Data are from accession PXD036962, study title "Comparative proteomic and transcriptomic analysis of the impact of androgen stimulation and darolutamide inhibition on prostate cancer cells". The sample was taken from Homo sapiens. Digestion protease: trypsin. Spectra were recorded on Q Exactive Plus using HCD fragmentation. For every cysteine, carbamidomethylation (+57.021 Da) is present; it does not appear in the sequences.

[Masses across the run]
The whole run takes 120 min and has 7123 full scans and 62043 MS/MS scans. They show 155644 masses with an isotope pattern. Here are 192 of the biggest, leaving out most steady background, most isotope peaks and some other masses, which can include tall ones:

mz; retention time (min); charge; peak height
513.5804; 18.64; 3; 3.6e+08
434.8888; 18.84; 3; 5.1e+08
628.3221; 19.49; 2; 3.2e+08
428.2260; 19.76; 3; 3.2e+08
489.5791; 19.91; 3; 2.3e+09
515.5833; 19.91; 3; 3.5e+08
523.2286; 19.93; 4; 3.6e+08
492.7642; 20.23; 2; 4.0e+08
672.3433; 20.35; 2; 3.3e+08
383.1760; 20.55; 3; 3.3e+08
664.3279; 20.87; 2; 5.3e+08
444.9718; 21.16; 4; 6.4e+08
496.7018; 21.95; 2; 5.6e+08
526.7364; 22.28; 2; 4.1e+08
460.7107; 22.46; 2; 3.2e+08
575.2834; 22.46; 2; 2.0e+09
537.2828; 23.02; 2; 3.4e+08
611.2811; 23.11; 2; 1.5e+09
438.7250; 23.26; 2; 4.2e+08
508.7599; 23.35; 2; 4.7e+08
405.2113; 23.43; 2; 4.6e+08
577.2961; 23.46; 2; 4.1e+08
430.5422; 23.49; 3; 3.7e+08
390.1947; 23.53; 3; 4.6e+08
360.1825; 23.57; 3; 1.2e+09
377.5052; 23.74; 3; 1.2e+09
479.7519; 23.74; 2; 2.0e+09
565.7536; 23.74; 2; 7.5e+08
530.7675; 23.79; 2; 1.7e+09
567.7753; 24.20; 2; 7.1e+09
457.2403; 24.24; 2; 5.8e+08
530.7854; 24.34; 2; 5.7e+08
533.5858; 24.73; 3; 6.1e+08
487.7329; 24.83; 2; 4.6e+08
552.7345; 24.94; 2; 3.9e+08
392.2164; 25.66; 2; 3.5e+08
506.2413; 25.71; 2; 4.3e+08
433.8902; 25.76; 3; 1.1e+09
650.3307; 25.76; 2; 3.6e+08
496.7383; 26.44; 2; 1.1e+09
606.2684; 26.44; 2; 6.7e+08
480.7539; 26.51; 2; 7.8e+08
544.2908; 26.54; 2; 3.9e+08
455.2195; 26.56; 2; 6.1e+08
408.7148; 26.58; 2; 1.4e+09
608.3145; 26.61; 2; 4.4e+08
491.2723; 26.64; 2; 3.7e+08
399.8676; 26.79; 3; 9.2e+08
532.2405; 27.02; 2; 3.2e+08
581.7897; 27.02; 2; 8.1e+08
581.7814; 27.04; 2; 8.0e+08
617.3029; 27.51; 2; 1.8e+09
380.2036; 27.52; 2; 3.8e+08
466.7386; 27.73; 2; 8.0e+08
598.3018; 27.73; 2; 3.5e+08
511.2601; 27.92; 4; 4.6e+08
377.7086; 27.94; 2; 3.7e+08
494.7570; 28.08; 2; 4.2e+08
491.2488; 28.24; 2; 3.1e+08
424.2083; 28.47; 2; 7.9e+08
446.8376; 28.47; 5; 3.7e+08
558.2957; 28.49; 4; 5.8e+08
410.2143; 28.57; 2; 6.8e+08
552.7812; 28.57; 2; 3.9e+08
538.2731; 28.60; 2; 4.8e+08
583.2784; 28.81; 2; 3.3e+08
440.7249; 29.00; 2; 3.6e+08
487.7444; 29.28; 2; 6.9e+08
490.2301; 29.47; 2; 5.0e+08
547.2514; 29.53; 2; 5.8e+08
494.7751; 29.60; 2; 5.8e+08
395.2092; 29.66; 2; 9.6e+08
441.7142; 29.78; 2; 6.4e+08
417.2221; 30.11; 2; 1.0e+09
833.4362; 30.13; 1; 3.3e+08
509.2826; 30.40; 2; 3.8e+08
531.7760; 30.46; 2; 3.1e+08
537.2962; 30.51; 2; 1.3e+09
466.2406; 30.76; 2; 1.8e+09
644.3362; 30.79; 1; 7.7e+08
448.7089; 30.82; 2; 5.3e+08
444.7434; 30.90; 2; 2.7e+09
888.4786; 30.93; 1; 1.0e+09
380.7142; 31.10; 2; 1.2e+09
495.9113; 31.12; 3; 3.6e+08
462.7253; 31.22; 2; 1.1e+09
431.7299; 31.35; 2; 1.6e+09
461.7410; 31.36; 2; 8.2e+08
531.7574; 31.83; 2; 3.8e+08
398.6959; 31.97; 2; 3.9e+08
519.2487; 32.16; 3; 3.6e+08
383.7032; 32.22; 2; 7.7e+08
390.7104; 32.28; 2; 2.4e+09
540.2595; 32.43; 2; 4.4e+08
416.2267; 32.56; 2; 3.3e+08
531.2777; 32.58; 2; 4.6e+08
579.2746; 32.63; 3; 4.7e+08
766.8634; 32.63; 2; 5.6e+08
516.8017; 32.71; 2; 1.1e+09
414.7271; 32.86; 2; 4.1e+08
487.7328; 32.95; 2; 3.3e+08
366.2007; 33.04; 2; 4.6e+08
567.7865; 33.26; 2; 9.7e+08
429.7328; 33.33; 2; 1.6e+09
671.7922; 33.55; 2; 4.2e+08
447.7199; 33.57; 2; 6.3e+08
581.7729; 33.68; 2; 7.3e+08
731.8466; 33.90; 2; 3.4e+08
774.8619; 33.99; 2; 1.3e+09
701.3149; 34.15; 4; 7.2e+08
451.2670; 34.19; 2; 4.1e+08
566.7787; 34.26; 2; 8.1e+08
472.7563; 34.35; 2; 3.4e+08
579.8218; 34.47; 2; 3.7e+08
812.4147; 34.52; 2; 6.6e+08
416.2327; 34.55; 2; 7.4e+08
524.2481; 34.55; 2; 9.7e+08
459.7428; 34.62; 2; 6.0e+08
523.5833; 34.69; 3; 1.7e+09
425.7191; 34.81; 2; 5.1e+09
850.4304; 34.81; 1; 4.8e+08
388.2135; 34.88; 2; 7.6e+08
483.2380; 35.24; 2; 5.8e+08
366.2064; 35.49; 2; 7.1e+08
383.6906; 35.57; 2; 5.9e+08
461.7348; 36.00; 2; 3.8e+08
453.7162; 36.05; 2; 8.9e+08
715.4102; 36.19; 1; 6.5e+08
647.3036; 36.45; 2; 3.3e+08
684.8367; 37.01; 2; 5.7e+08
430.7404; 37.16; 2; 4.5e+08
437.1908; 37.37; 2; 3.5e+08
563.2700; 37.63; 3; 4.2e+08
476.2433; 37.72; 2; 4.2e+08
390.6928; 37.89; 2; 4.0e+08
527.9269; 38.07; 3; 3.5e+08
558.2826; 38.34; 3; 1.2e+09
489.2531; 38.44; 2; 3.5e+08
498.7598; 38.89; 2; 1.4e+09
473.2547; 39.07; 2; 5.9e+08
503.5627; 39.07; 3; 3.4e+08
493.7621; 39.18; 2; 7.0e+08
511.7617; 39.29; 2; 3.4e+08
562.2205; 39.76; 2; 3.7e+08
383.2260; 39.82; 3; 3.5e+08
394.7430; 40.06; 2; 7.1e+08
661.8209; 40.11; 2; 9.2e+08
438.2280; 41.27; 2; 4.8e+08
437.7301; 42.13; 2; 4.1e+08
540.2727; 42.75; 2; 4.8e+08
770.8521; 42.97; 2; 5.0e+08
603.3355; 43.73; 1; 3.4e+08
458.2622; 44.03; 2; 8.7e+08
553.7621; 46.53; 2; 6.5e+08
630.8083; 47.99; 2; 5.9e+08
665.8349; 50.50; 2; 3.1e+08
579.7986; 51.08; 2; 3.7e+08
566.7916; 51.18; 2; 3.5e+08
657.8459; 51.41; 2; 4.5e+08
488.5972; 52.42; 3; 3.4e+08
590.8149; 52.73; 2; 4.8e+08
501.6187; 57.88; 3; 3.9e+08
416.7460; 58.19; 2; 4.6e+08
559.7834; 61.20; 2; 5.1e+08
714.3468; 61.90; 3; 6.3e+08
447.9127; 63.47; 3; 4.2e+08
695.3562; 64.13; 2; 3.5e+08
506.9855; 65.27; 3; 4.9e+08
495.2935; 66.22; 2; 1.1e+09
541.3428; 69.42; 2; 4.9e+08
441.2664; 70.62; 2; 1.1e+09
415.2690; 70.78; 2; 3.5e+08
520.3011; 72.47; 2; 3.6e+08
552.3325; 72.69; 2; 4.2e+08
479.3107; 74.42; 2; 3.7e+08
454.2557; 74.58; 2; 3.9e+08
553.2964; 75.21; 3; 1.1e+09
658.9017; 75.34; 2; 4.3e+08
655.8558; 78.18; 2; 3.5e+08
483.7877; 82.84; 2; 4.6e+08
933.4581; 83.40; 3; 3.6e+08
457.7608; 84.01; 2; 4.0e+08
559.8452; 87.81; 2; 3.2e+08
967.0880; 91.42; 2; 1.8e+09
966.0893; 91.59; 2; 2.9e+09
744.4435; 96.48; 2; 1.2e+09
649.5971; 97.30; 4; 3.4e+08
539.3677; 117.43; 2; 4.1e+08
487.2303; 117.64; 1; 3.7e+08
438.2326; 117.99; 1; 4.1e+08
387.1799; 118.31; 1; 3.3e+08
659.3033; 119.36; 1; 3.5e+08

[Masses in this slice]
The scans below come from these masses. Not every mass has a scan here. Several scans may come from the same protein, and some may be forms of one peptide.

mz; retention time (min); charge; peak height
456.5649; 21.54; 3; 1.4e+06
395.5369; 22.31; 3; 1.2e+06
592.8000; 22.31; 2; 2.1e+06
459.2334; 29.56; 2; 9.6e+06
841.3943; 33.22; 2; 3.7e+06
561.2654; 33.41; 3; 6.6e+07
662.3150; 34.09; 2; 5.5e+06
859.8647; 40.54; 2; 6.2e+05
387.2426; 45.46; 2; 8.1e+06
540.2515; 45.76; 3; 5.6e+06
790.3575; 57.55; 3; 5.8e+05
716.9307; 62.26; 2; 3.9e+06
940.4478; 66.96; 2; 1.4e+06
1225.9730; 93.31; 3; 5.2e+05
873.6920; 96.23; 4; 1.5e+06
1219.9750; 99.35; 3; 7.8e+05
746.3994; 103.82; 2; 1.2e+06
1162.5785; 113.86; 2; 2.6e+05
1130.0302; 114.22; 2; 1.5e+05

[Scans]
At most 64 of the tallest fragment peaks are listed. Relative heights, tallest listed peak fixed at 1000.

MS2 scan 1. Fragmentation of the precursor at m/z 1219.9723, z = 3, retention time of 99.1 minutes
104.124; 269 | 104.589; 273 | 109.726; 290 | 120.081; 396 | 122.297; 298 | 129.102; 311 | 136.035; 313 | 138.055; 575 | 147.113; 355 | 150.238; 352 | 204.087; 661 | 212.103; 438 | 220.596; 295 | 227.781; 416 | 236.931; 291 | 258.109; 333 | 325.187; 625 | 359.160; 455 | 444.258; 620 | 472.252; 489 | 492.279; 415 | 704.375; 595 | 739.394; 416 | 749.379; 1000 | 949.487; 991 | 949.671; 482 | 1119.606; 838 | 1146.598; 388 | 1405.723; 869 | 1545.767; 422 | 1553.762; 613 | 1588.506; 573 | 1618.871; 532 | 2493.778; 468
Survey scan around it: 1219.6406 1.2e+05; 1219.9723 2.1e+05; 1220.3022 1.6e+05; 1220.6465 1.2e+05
Peak assignments:
147.11: y1
492.28: y4
749.38: y6
949.49: y8
1119.61: y10
1405.72: y13
472.25: b4
1618.87: b14
129.10: y1-H2O
444.26: a4
325.19: internal PNL
120.08: imm F
What it could be:
  FPNLPPREDIINVLQETQFSAQGLSIEQTMLK as its M+1 isotope, 80%

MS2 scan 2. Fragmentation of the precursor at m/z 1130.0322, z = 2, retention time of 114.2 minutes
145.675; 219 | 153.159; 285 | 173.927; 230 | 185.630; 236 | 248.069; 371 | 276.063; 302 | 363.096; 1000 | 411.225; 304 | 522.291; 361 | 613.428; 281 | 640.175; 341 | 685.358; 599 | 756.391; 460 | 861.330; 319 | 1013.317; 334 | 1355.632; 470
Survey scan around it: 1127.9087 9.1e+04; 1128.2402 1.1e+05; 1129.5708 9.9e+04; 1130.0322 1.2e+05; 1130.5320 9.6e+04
Peak assignments:
522.29: y4
685.36: y5
756.39: y6
248.07: b2
363.10: b3
276.06: internal CD
What it could be:
  SCDLDSLISTFTYAYFLDK, 90%

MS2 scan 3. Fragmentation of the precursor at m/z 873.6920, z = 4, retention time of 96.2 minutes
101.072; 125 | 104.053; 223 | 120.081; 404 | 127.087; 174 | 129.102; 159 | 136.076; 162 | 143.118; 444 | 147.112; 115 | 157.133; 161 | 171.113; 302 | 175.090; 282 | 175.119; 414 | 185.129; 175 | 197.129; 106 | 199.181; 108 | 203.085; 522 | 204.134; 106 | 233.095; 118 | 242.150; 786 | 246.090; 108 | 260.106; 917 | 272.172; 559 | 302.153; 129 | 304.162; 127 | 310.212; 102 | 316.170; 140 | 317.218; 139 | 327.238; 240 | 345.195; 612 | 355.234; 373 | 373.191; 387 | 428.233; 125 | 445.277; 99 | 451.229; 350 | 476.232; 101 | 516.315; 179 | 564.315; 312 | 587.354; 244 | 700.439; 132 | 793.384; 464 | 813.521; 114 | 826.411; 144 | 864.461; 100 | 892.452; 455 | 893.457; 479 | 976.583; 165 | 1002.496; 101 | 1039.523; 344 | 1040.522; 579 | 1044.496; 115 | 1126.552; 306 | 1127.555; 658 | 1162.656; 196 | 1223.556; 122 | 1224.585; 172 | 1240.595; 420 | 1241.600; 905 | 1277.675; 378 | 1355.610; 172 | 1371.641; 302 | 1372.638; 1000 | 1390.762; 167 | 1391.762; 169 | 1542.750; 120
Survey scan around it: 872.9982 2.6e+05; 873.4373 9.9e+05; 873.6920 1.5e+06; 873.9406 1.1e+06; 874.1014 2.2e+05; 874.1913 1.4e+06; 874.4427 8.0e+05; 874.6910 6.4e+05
Peak assignments:
175.12: y1
1002.50: y17²⁺
203.09: b2
316.17: b3
175.09: a2
101.07: imm Q
104.05: imm M
What it could be:
  MALIQMGSVEEAVQALIDLHNHDLGENHHLR as its M+1 isotope, 30%

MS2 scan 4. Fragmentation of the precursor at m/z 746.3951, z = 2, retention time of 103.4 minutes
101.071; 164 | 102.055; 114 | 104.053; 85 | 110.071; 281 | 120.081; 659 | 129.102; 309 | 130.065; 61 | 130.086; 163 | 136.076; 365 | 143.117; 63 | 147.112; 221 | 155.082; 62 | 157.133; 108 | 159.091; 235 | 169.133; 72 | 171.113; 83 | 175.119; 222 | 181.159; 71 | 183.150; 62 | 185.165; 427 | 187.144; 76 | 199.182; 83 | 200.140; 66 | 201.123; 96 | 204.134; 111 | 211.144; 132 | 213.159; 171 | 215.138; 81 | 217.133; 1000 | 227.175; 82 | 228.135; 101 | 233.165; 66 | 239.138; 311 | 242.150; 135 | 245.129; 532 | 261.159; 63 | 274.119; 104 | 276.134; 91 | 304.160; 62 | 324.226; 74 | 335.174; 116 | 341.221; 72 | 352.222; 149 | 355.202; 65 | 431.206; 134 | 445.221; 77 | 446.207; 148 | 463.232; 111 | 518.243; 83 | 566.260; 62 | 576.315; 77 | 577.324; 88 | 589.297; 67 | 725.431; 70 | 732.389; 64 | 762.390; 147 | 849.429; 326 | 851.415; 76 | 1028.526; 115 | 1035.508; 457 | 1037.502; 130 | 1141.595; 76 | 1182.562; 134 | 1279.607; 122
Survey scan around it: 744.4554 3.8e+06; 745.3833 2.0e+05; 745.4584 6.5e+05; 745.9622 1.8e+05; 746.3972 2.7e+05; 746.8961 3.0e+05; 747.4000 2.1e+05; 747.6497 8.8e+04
Peak assignments:
147.11: y1
204.13: y2
335.17: y3
463.23: y4
576.32: y5
762.39: y6
849.43: y7
1035.51: y8
1182.56: y9
1279.61: y10
213.16: b2
129.10: y1-H2O
130.09: y1-NH3
445.22: y4-H2O
446.21: y4-NH3
185.17: a2
431.21: internal PFW
101.07: imm Q
104.05: imm M
120.08: imm F
159.09: imm W
What it could be:
  LVPFWSWLQMGK, 99%

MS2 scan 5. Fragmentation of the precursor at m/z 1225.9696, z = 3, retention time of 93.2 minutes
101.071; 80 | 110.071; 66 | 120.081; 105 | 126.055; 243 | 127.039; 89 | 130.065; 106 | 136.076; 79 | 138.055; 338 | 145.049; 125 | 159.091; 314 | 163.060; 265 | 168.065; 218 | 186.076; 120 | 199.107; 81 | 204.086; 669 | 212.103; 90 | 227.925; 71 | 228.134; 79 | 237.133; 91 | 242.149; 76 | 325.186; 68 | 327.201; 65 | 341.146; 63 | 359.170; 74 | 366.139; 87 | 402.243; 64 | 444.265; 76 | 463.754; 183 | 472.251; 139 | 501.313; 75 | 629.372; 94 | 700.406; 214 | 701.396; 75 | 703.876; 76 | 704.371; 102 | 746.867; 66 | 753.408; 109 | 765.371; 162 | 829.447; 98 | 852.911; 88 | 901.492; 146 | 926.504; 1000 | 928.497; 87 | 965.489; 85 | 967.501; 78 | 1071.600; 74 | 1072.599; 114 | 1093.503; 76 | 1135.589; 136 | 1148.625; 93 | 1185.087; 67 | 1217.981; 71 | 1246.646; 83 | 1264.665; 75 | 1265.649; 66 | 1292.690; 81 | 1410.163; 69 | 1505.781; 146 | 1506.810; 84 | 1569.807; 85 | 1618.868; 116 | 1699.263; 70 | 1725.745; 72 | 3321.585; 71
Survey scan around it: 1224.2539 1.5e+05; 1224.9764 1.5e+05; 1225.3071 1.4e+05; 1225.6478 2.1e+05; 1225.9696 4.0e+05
Peak assignments:
765.37: y6
965.49: y8
1135.59: y10
359.17: b3
472.25: b4
1292.69: b11
703.88: b12²⁺
1505.78: b13
753.41: b13²⁺
1618.87: b14
901.49: y8-CH4SO
1071.60: y10-CH4SO
1246.65: y11-NH3
101.07: imm Q
120.08: imm F
704.37: b12²⁺ isotope
1072.60: y10-CH4SO isotope
What it could be:
  FPNLPPREDIINVLQETQFSAQGLSIEQTM[+15.9949]LK as its M+3 isotope, 45%
  FPNLPPREDIINVLQETQ[+0.9840]FSAQGLSIEQTM[+15.9949]LK as its M+2 isotope, 15%
  FPNLPPREDIINVLQETQFSAQ[+0.9840]GLSIEQTM[+15.9949]LK as its M+2 isotope, 15%
  FPNLPPREDIINVLQ[+0.9840]ETQFSAQGLSIEQTM[+15.9949]LK as its M+2 isotope, 10%
Deamidation and a 13C precursor both add about 1 Da.

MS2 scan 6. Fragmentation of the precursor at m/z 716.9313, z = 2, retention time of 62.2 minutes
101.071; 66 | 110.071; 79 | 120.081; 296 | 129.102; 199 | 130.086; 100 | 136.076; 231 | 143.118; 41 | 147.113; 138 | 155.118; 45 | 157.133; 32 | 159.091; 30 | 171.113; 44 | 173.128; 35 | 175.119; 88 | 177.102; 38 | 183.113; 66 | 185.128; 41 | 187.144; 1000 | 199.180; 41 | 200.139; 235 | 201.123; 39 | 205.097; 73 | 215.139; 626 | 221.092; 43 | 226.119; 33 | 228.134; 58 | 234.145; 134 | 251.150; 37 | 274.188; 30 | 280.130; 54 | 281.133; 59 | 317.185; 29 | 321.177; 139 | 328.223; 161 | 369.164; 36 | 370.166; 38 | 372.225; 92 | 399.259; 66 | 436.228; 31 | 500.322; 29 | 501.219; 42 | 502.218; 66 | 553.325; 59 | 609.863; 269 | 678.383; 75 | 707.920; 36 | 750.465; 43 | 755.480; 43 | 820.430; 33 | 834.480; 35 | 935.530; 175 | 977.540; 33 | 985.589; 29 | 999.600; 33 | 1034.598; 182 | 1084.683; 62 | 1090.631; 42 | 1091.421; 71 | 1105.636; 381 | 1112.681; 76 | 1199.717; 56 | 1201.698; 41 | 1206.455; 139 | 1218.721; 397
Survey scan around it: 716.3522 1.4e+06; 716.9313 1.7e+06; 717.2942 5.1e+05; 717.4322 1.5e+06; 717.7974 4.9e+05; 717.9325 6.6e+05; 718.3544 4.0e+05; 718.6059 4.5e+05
Peak assignments:
147.11: y1
234.15: y2
321.18: y3
678.38: y6
834.48: y7
935.53: y8
1034.60: y9
1105.64: y10
553.33: y10²⁺
1218.72: y11
609.86: y11²⁺
215.14: b2
328.22: b3
399.26: b4
755.48: b7
999.60: b9
1112.68: b10
1199.72: b11
129.10: y1-H2O
130.09: y1-NH3
1201.70: y11-NH3
187.14: a2
1084.68: a10
707.92: parent-H2O²⁺
143.12: internal AV-CO
157.13: internal LA-CO
171.11: internal AV
173.13: internal VT-CO
183.11: internal VT-H2O
185.13: internal LA
201.12: internal VT
120.08: imm F
What it could be:
  TILAVTRPFISSK, 85%
  TLLAVTRPFISSK, 10%
Leucine and isoleucine cannot be told apart here.

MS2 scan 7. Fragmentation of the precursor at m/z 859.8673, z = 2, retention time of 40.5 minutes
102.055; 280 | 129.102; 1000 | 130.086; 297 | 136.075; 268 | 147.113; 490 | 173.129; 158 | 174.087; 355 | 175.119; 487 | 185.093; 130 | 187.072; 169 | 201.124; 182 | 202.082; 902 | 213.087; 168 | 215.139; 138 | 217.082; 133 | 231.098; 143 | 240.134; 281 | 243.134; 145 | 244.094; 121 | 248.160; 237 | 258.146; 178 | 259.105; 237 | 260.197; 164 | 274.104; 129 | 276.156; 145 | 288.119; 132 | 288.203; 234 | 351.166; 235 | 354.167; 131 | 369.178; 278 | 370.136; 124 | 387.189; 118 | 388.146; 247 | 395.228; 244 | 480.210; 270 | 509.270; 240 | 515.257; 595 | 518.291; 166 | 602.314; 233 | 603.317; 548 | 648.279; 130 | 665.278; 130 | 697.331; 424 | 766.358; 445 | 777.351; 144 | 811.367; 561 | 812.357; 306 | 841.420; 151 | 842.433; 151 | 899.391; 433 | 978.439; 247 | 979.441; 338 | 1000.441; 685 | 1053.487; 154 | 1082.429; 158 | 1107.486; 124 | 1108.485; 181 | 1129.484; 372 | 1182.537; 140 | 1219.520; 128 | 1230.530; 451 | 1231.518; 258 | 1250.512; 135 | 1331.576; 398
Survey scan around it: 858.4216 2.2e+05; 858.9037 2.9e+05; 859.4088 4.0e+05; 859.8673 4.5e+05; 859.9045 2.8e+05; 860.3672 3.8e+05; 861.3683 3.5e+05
Peak assignments:
147.11: y1
248.16: y2
395.23: y3
509.27: y4
697.33: y6
812.36: y7
899.39: y8
1000.44: y9
1129.48: y10
1230.53: y11
1331.58: y12
202.08: b2
259.11: b3
388.15: b4
129.10: y1-H2O
130.09: y1-NH3
370.14: b4-H2O
174.09: a2
274.10: internal SGE
288.12: internal GET
102.06: imm E
What it could be:
  NSGETTETSDGMNFTK, 99%

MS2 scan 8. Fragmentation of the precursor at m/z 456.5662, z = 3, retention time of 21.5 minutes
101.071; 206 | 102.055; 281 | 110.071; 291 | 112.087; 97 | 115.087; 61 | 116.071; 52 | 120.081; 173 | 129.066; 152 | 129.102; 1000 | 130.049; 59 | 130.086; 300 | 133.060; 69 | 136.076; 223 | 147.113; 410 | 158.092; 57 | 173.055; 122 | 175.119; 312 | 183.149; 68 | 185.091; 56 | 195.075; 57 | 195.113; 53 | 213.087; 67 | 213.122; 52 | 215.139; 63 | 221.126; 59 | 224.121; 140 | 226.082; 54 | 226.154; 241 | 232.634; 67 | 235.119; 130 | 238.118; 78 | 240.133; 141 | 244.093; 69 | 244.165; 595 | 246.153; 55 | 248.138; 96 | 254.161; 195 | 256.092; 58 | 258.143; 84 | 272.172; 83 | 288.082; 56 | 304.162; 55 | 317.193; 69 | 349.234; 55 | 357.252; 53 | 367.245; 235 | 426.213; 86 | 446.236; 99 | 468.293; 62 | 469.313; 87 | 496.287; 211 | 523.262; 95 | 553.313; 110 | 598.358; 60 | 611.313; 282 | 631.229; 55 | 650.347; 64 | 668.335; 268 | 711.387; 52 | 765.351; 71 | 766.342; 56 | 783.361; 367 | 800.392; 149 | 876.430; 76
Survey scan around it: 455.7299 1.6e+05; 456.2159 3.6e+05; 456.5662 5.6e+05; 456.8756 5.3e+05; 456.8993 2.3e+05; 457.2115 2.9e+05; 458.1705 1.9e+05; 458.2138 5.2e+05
Peak assignments:
147.11: y1
244.17: y2
357.25: y3
876.43: y8
258.14: b2
129.10: y1-H2O
130.09: y1-NH3
226.15: y2-H2O
240.13: b2-H2O
238.12: b4-NH3²⁺
102.06: imm E
110.07: imm H
What it could be:
  KEPHSSDTELPK, 90%

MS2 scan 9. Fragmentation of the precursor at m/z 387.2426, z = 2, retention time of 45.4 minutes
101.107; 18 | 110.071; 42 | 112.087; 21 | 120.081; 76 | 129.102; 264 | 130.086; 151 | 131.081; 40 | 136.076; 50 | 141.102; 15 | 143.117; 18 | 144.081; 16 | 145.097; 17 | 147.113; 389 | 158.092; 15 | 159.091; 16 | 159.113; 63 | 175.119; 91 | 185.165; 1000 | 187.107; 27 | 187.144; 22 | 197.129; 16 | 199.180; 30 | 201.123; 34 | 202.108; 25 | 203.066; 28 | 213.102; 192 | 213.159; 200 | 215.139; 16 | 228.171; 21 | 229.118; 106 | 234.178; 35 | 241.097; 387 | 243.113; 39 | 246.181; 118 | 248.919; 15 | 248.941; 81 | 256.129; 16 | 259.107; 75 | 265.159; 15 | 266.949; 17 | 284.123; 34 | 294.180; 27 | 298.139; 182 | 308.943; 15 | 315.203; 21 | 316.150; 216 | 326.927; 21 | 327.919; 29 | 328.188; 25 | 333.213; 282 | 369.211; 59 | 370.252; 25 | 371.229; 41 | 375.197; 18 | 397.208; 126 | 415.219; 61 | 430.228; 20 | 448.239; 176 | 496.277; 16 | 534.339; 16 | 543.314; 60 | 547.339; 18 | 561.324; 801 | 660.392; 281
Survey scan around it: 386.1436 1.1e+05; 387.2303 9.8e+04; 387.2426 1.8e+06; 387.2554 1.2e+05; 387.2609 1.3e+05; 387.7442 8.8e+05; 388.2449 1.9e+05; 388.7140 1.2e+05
Peak assignments:
147.11: y1
246.18: y2
333.21: y3
448.24: y4
561.32: y5
660.39: y6
213.16: b2
129.10: y1-H2O
130.09: y1-NH3
228.17: y2-H2O
315.20: y3-H2O
430.23: y4-H2O
543.31: y5-H2O
185.17: a2
159.11: internal SV-CO
187.11: internal SV
201.12: internal LD-CO
203.07: internal DS
229.12: internal LD
298.14: internal LDS-H2O
316.15: internal LDS
328.19: internal VLD
415.22: internal VLDS
101.11: imm K
What it could be:
  LVLDSVK, 99%

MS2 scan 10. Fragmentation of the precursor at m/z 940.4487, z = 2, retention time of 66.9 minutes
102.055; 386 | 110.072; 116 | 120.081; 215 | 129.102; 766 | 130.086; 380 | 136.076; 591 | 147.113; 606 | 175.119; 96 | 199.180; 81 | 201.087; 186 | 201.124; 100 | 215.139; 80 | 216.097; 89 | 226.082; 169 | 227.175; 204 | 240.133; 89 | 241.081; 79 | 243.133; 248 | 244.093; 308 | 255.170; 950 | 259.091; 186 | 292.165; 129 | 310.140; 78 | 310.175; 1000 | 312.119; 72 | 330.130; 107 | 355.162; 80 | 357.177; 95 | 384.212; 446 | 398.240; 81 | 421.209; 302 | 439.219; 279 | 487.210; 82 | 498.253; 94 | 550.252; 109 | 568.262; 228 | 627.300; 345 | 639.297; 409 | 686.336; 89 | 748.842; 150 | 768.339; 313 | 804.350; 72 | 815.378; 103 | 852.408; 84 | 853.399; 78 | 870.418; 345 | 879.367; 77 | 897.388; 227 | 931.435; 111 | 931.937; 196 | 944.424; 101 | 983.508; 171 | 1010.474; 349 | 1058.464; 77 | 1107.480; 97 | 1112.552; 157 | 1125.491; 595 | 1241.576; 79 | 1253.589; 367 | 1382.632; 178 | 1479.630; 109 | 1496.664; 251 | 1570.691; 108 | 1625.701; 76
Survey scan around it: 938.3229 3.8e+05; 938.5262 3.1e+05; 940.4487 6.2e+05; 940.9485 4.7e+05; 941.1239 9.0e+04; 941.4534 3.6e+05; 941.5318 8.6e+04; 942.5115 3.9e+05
Peak assignments:
147.11: y1
310.18: y2
439.22: y3
568.26: y4
639.30: y5
768.34: y6
897.39: y7
1010.47: y8
1125.49: y9
1253.59: y10
1382.63: y11
1496.66: y12
748.84: y12²⁺
1625.70: y13
255.17: b2
384.21: b3
498.25: b4
627.30: b5
870.42: b7
983.51: b8
1112.55: b9
1241.58: b10
1570.69: b13
129.10: y1-H2O
130.09: y1-NH3
292.17: y2-H2O
421.21: y3-H2O
550.25: y4-H2O
879.37: y7-H2O
1107.48: y9-H2O
1479.63: y12-NH3
804.35: y13-H2O²⁺
852.41: b7-H2O
853.40: b7-NH3
227.18: a2
931.44: parent-H2O²⁺
931.94: parent-NH3²⁺
201.09: internal EA
215.14: internal LE-CO
216.10: internal EN-CO
226.08: internal EN-H2O
241.08: internal EE-H2O
243.13: internal LE
244.09: internal EN
259.09: internal EE
312.12: internal EEA-H2O
330.13: internal EEA
357.18: internal LEN
102.06: imm E
136.08: imm Y
What it could be:
  [+27.9949]-ILENEKDLEEAEEYK, 90%

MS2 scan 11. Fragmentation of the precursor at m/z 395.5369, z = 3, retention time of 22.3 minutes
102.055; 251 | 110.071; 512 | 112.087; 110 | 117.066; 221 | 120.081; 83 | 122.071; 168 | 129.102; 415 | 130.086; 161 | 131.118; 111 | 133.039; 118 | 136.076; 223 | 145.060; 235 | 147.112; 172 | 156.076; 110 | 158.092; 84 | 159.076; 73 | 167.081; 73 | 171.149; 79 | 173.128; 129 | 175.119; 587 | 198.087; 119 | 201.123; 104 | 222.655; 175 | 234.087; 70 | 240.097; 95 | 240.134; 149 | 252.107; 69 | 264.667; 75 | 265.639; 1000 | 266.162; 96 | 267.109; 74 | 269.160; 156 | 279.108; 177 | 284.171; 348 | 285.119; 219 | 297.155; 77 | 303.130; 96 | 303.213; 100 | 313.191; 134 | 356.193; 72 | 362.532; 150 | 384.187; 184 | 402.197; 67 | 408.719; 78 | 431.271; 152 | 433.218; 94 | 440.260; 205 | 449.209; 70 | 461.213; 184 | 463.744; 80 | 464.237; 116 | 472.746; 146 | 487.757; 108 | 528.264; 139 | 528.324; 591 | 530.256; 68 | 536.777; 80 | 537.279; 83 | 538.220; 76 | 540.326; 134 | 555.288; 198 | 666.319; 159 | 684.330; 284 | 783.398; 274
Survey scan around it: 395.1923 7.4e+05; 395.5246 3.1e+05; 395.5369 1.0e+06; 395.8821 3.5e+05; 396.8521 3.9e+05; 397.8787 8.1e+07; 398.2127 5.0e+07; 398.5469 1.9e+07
Peak assignments:
147.11: y1
284.17: y2
440.26: y4
555.29: y5
684.33: y6
783.40: y7
145.06: b2
303.13: b4
402.20: b5
129.10: y1-H2O
130.09: y1-NH3
266.16: y2-H2O
666.32: y6-H2O
285.12: b4-H2O
384.19: b5-H2O
117.07: a2
102.06: imm E
110.07: imm H
What it could be:
  SGGTVVEN[+0.9840]GVHK, 99%

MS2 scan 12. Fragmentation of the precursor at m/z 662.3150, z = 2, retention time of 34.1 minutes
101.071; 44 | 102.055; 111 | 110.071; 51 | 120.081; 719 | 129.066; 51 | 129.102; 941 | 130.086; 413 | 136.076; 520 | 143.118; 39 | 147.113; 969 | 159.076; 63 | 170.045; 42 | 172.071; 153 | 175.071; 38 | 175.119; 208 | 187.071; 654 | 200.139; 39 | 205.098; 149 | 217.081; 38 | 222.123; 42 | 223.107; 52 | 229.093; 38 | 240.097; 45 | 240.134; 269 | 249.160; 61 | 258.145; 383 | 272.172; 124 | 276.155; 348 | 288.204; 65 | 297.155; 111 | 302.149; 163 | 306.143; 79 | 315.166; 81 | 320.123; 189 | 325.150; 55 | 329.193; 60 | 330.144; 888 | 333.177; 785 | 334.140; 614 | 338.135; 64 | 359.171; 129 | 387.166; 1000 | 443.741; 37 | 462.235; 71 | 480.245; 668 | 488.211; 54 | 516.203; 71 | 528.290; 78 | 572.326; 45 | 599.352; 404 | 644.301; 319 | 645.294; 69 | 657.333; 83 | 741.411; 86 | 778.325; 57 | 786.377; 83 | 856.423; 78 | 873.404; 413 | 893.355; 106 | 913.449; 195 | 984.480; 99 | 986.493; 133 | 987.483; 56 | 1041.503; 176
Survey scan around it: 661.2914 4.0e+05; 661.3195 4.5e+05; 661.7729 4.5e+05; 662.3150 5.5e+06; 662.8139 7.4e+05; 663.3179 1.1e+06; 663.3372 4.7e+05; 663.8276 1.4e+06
Peak assignments:
175.12: y1
272.17: y2
528.29: y4
657.33: y5
786.38: y6
873.40: y7
986.49: y8
175.07: b2
338.14: b3
320.12: b3-H2O
778.33: b7-H2O
101.07: imm Q
102.06: imm E
136.08: imm Y
What it could be:
  SSYLSEEQQPR, 90%

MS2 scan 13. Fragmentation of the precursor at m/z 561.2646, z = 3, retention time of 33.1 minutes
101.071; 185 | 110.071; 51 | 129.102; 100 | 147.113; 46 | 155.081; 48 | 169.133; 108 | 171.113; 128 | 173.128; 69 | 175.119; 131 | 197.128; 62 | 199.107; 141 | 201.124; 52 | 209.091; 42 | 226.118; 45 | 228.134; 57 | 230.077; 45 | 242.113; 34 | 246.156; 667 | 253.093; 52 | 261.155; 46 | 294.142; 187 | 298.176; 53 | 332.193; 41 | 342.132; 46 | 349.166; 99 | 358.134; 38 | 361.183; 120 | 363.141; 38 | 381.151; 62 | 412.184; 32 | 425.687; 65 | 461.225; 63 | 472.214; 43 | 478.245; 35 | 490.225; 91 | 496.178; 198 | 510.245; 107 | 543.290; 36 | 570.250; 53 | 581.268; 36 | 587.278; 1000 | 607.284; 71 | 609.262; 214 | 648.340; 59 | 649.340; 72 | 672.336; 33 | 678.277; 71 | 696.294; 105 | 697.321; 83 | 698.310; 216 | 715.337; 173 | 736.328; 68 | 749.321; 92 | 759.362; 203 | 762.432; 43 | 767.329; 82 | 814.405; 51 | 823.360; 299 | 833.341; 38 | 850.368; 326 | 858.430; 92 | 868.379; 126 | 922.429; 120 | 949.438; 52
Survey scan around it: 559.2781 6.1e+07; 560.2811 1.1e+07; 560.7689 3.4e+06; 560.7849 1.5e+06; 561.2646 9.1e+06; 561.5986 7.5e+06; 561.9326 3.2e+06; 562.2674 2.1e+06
Peak assignments:
175.12: y1
246.16: y2
361.18: y3
490.23: y4
587.28: y5
294.14: y5²⁺
715.34: y6
814.41: y7
381.15: b3
496.18: b4
609.26: b5
696.29: b6
767.33: b7
868.38: b8
472.21: y4-H2O
570.25: y5-NH3
697.32: y6-H2O
698.31: y6-NH3
349.17: y6-H2O²⁺
363.14: b3-H2O
678.28: b6-H2O
749.32: b7-H2O
850.37: b8-H2O
425.69: b8-H2O²⁺
949.44: b9-H2O
581.27: a5
173.13: internal IS-CO
201.12: internal IS
226.12: internal QP
228.13: internal VQ
253.09: internal HD
342.13: internal PED
101.07: imm Q
110.07: imm H
What it could be:
  NEHDISATVQPEDAR, 99%

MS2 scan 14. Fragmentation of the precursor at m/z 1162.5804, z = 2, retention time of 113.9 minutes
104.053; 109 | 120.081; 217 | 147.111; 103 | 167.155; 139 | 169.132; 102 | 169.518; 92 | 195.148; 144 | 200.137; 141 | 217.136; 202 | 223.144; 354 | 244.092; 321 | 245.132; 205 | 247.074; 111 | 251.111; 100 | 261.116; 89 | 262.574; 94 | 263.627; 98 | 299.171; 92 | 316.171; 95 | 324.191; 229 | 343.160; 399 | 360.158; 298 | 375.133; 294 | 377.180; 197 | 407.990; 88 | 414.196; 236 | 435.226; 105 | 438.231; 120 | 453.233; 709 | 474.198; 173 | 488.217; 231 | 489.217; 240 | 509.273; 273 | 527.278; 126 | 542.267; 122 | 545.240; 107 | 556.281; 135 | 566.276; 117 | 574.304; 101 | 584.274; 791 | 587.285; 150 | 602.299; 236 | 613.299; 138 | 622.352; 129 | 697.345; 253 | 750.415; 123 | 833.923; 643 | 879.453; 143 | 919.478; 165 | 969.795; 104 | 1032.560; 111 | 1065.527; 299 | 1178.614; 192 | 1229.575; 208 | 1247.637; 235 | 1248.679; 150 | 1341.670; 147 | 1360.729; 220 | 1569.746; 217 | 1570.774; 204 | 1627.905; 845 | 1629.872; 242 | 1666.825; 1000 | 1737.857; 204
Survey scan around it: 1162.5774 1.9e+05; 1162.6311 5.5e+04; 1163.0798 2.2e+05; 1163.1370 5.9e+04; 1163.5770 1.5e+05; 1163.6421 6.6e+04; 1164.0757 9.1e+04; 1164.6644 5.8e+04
Peak assignments:
147.11: y1
438.23: y4
509.27: y5
622.35: y6
750.42: y7
879.45: y8
1065.53: y9
1178.61: y10
1341.67: y11
1569.75: y13
1666.83: y14
833.92: y14²⁺
1737.86: y15
245.13: b2
360.16: b3
488.22: b4
587.29: b5
217.14: a2
299.17: internal QVA
343.16: internal DQV
375.13: internal MDQ
414.20: internal DQVA
474.20: internal MDQV
489.22: internal PPMY
602.30: internal PPMYI
104.05: imm M
120.08: imm F
What it could be:
  LMDQVAPPMYIWEQLASGFK, 99%

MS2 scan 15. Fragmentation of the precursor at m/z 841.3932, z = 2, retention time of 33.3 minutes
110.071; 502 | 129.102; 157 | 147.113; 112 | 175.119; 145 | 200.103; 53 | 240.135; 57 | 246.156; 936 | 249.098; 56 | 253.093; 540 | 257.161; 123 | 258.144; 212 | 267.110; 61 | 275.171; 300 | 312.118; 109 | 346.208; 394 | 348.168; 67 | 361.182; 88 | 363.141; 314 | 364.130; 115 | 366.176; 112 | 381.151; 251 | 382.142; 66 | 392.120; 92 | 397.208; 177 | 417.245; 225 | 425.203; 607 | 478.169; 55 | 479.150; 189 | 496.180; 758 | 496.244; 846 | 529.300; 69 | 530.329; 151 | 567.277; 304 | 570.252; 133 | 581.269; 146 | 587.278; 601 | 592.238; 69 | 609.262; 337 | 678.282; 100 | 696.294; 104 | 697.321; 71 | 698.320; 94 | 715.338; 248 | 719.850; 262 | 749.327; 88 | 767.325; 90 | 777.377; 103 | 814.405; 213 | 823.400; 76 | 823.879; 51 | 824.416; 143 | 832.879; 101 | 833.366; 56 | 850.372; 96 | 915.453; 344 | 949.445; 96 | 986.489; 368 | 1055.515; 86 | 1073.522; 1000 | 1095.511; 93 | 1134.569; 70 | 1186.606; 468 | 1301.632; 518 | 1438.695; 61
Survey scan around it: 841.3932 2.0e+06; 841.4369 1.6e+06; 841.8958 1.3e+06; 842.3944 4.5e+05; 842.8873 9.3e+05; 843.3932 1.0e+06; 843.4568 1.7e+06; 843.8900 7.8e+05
Same neutral mass as scan 13, in a different charge state and at about the same time. Recurring here: scan 13's b6, b7, y1, y2, y3, y5, y6 and y7.
Peak assignments:
175.12: y1
246.16: y2
361.18: y3
587.28: y5
715.34: y6
814.41: y7
915.45: y8
986.49: y9
1073.52: y10
1186.61: y11
1301.63: y12
1438.70: y13
719.85: y13²⁺
381.15: b3
496.18: b4
609.26: b5
696.29: b6
767.33: b7
1095.51: b10
570.25: y5-NH3
697.32: y6-H2O
1055.52: y10-H2O
363.14: b3-H2O
478.17: b4-H2O
479.15: b4-NH3
592.24: b5-NH3
678.28: b6-H2O
749.33: b7-H2O
850.37: b8-H2O
949.45: b9-H2O
581.27: a5
832.88: parent-NH3²⁺
249.10: internal EH-H2O
253.09: internal HD
267.11: internal EH
366.18: internal HDI
110.07: imm H
What it could be:
  NEHDISATVQPEDAR, 99%

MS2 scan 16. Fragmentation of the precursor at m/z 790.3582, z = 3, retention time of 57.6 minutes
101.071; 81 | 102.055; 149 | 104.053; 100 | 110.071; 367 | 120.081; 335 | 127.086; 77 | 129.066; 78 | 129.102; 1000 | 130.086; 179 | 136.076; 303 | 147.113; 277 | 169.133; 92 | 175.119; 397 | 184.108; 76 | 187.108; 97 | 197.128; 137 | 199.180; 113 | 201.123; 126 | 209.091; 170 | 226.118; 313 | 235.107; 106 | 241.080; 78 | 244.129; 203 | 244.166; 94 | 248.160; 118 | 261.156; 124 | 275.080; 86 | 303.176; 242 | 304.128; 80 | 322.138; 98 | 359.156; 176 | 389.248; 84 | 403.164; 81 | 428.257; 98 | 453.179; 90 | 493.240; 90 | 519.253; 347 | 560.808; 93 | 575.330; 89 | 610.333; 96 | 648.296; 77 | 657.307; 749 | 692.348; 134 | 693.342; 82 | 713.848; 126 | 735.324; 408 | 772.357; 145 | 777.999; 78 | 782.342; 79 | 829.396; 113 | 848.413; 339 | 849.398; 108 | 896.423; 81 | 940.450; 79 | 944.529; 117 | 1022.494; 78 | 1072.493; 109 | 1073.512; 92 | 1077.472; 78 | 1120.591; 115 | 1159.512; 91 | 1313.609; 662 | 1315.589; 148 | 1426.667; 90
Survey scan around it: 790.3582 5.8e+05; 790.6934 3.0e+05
Peak assignments:
175.12: y1
303.18: y2
519.25: y4
735.32: y6
848.41: y7
493.24: y8²⁺
1072.49: y9
1159.51: y10
1313.61: y12
657.31: y12²⁺
1426.67: y13
713.85: y13²⁺
896.42: y16²⁺
244.13: b2
359.16: b3
648.30: y12-H2O²⁺
226.12: b2-H2O
235.11: internal SF
304.13: internal SSF-H2O
322.14: internal SSF
453.18: internal MSSF
101.07: imm Q
102.06: imm E
104.05: imm M
110.07: imm H
120.08: imm F
What it could be:
  DKDMSSFMLPGSSHITDSEQR as its M+1 isotope, 99%

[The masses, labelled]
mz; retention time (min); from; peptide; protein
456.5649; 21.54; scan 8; KEPHSSDTELPK; HSPA13
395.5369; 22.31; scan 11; SGGTVVEN[+0.9840]GVHK; PALM2AKAP2 (or a close relative)
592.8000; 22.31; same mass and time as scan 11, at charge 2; SGGTVVEN[+0.9840]GVHK; PALM2AKAP2 (or a close relative)
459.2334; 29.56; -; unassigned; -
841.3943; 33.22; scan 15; NEHDISATVQPEDAR; PRUNE2
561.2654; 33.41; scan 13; NEHDISATVQPEDAR; PRUNE2
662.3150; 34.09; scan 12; SSYLSEEQQPR; PRUNE2
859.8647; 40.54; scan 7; NSGETTETSDGMNFTK; PRUNE2
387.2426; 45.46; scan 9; LVLDSVK; TBCA
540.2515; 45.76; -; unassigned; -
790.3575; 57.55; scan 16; DKDMSSFMLPGSSHITDSEQR as its M+1 isotope; PRUNE2
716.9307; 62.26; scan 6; TILAVTRPFISSK; PRUNE2 (or a close relative)
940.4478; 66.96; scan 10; [+27.9949]-ILENEKDLEEAEEYK; TBCA
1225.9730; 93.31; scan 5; FPNLPPREDIINVLQETQFSAQGLSIEQTM[+15.9949]LK as its M+3 isotope (uncertain); PRUNE2
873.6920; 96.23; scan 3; MALIQMGSVEEAVQALIDLHNHDLGENHHLR as its M+1 isotope (only a guess); PTBP1, if the peptide is right
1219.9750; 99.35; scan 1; FPNLPPREDIINVLQETQFSAQGLSIEQTMLK as its M+1 isotope (uncertain); PRUNE2, if the peptide is right
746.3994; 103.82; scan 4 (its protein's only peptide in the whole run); LVPFWSWLQMGK; ALG5 (rests on one peptide)
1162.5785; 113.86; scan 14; LMDQVAPPMYIWEQLASGFK; CLASP2
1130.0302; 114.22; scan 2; SCDLDSLISTFTYAYFLDK; PRUNE2

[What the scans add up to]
- Scans 2, 5, 6, 7, 12, 13, 15 and 16: 7 peptides of Protein prune homolog 2 (PRUNE2, Q8WUY3). These scans cover residues 29-47, 199-230, 280-290, 1226-1246, 1439-1454, 1665-1679 and 3007-3019 of its 3088 residues. 1 of the peptides could also come from a close relative. Scan 1 may belong here too.
- Scans 9 and 10: 2 peptides of Tubulin-specific chaperone A (TBCA, O75347). These scans cover residues 81-95 and 99-105 of its 108 residues.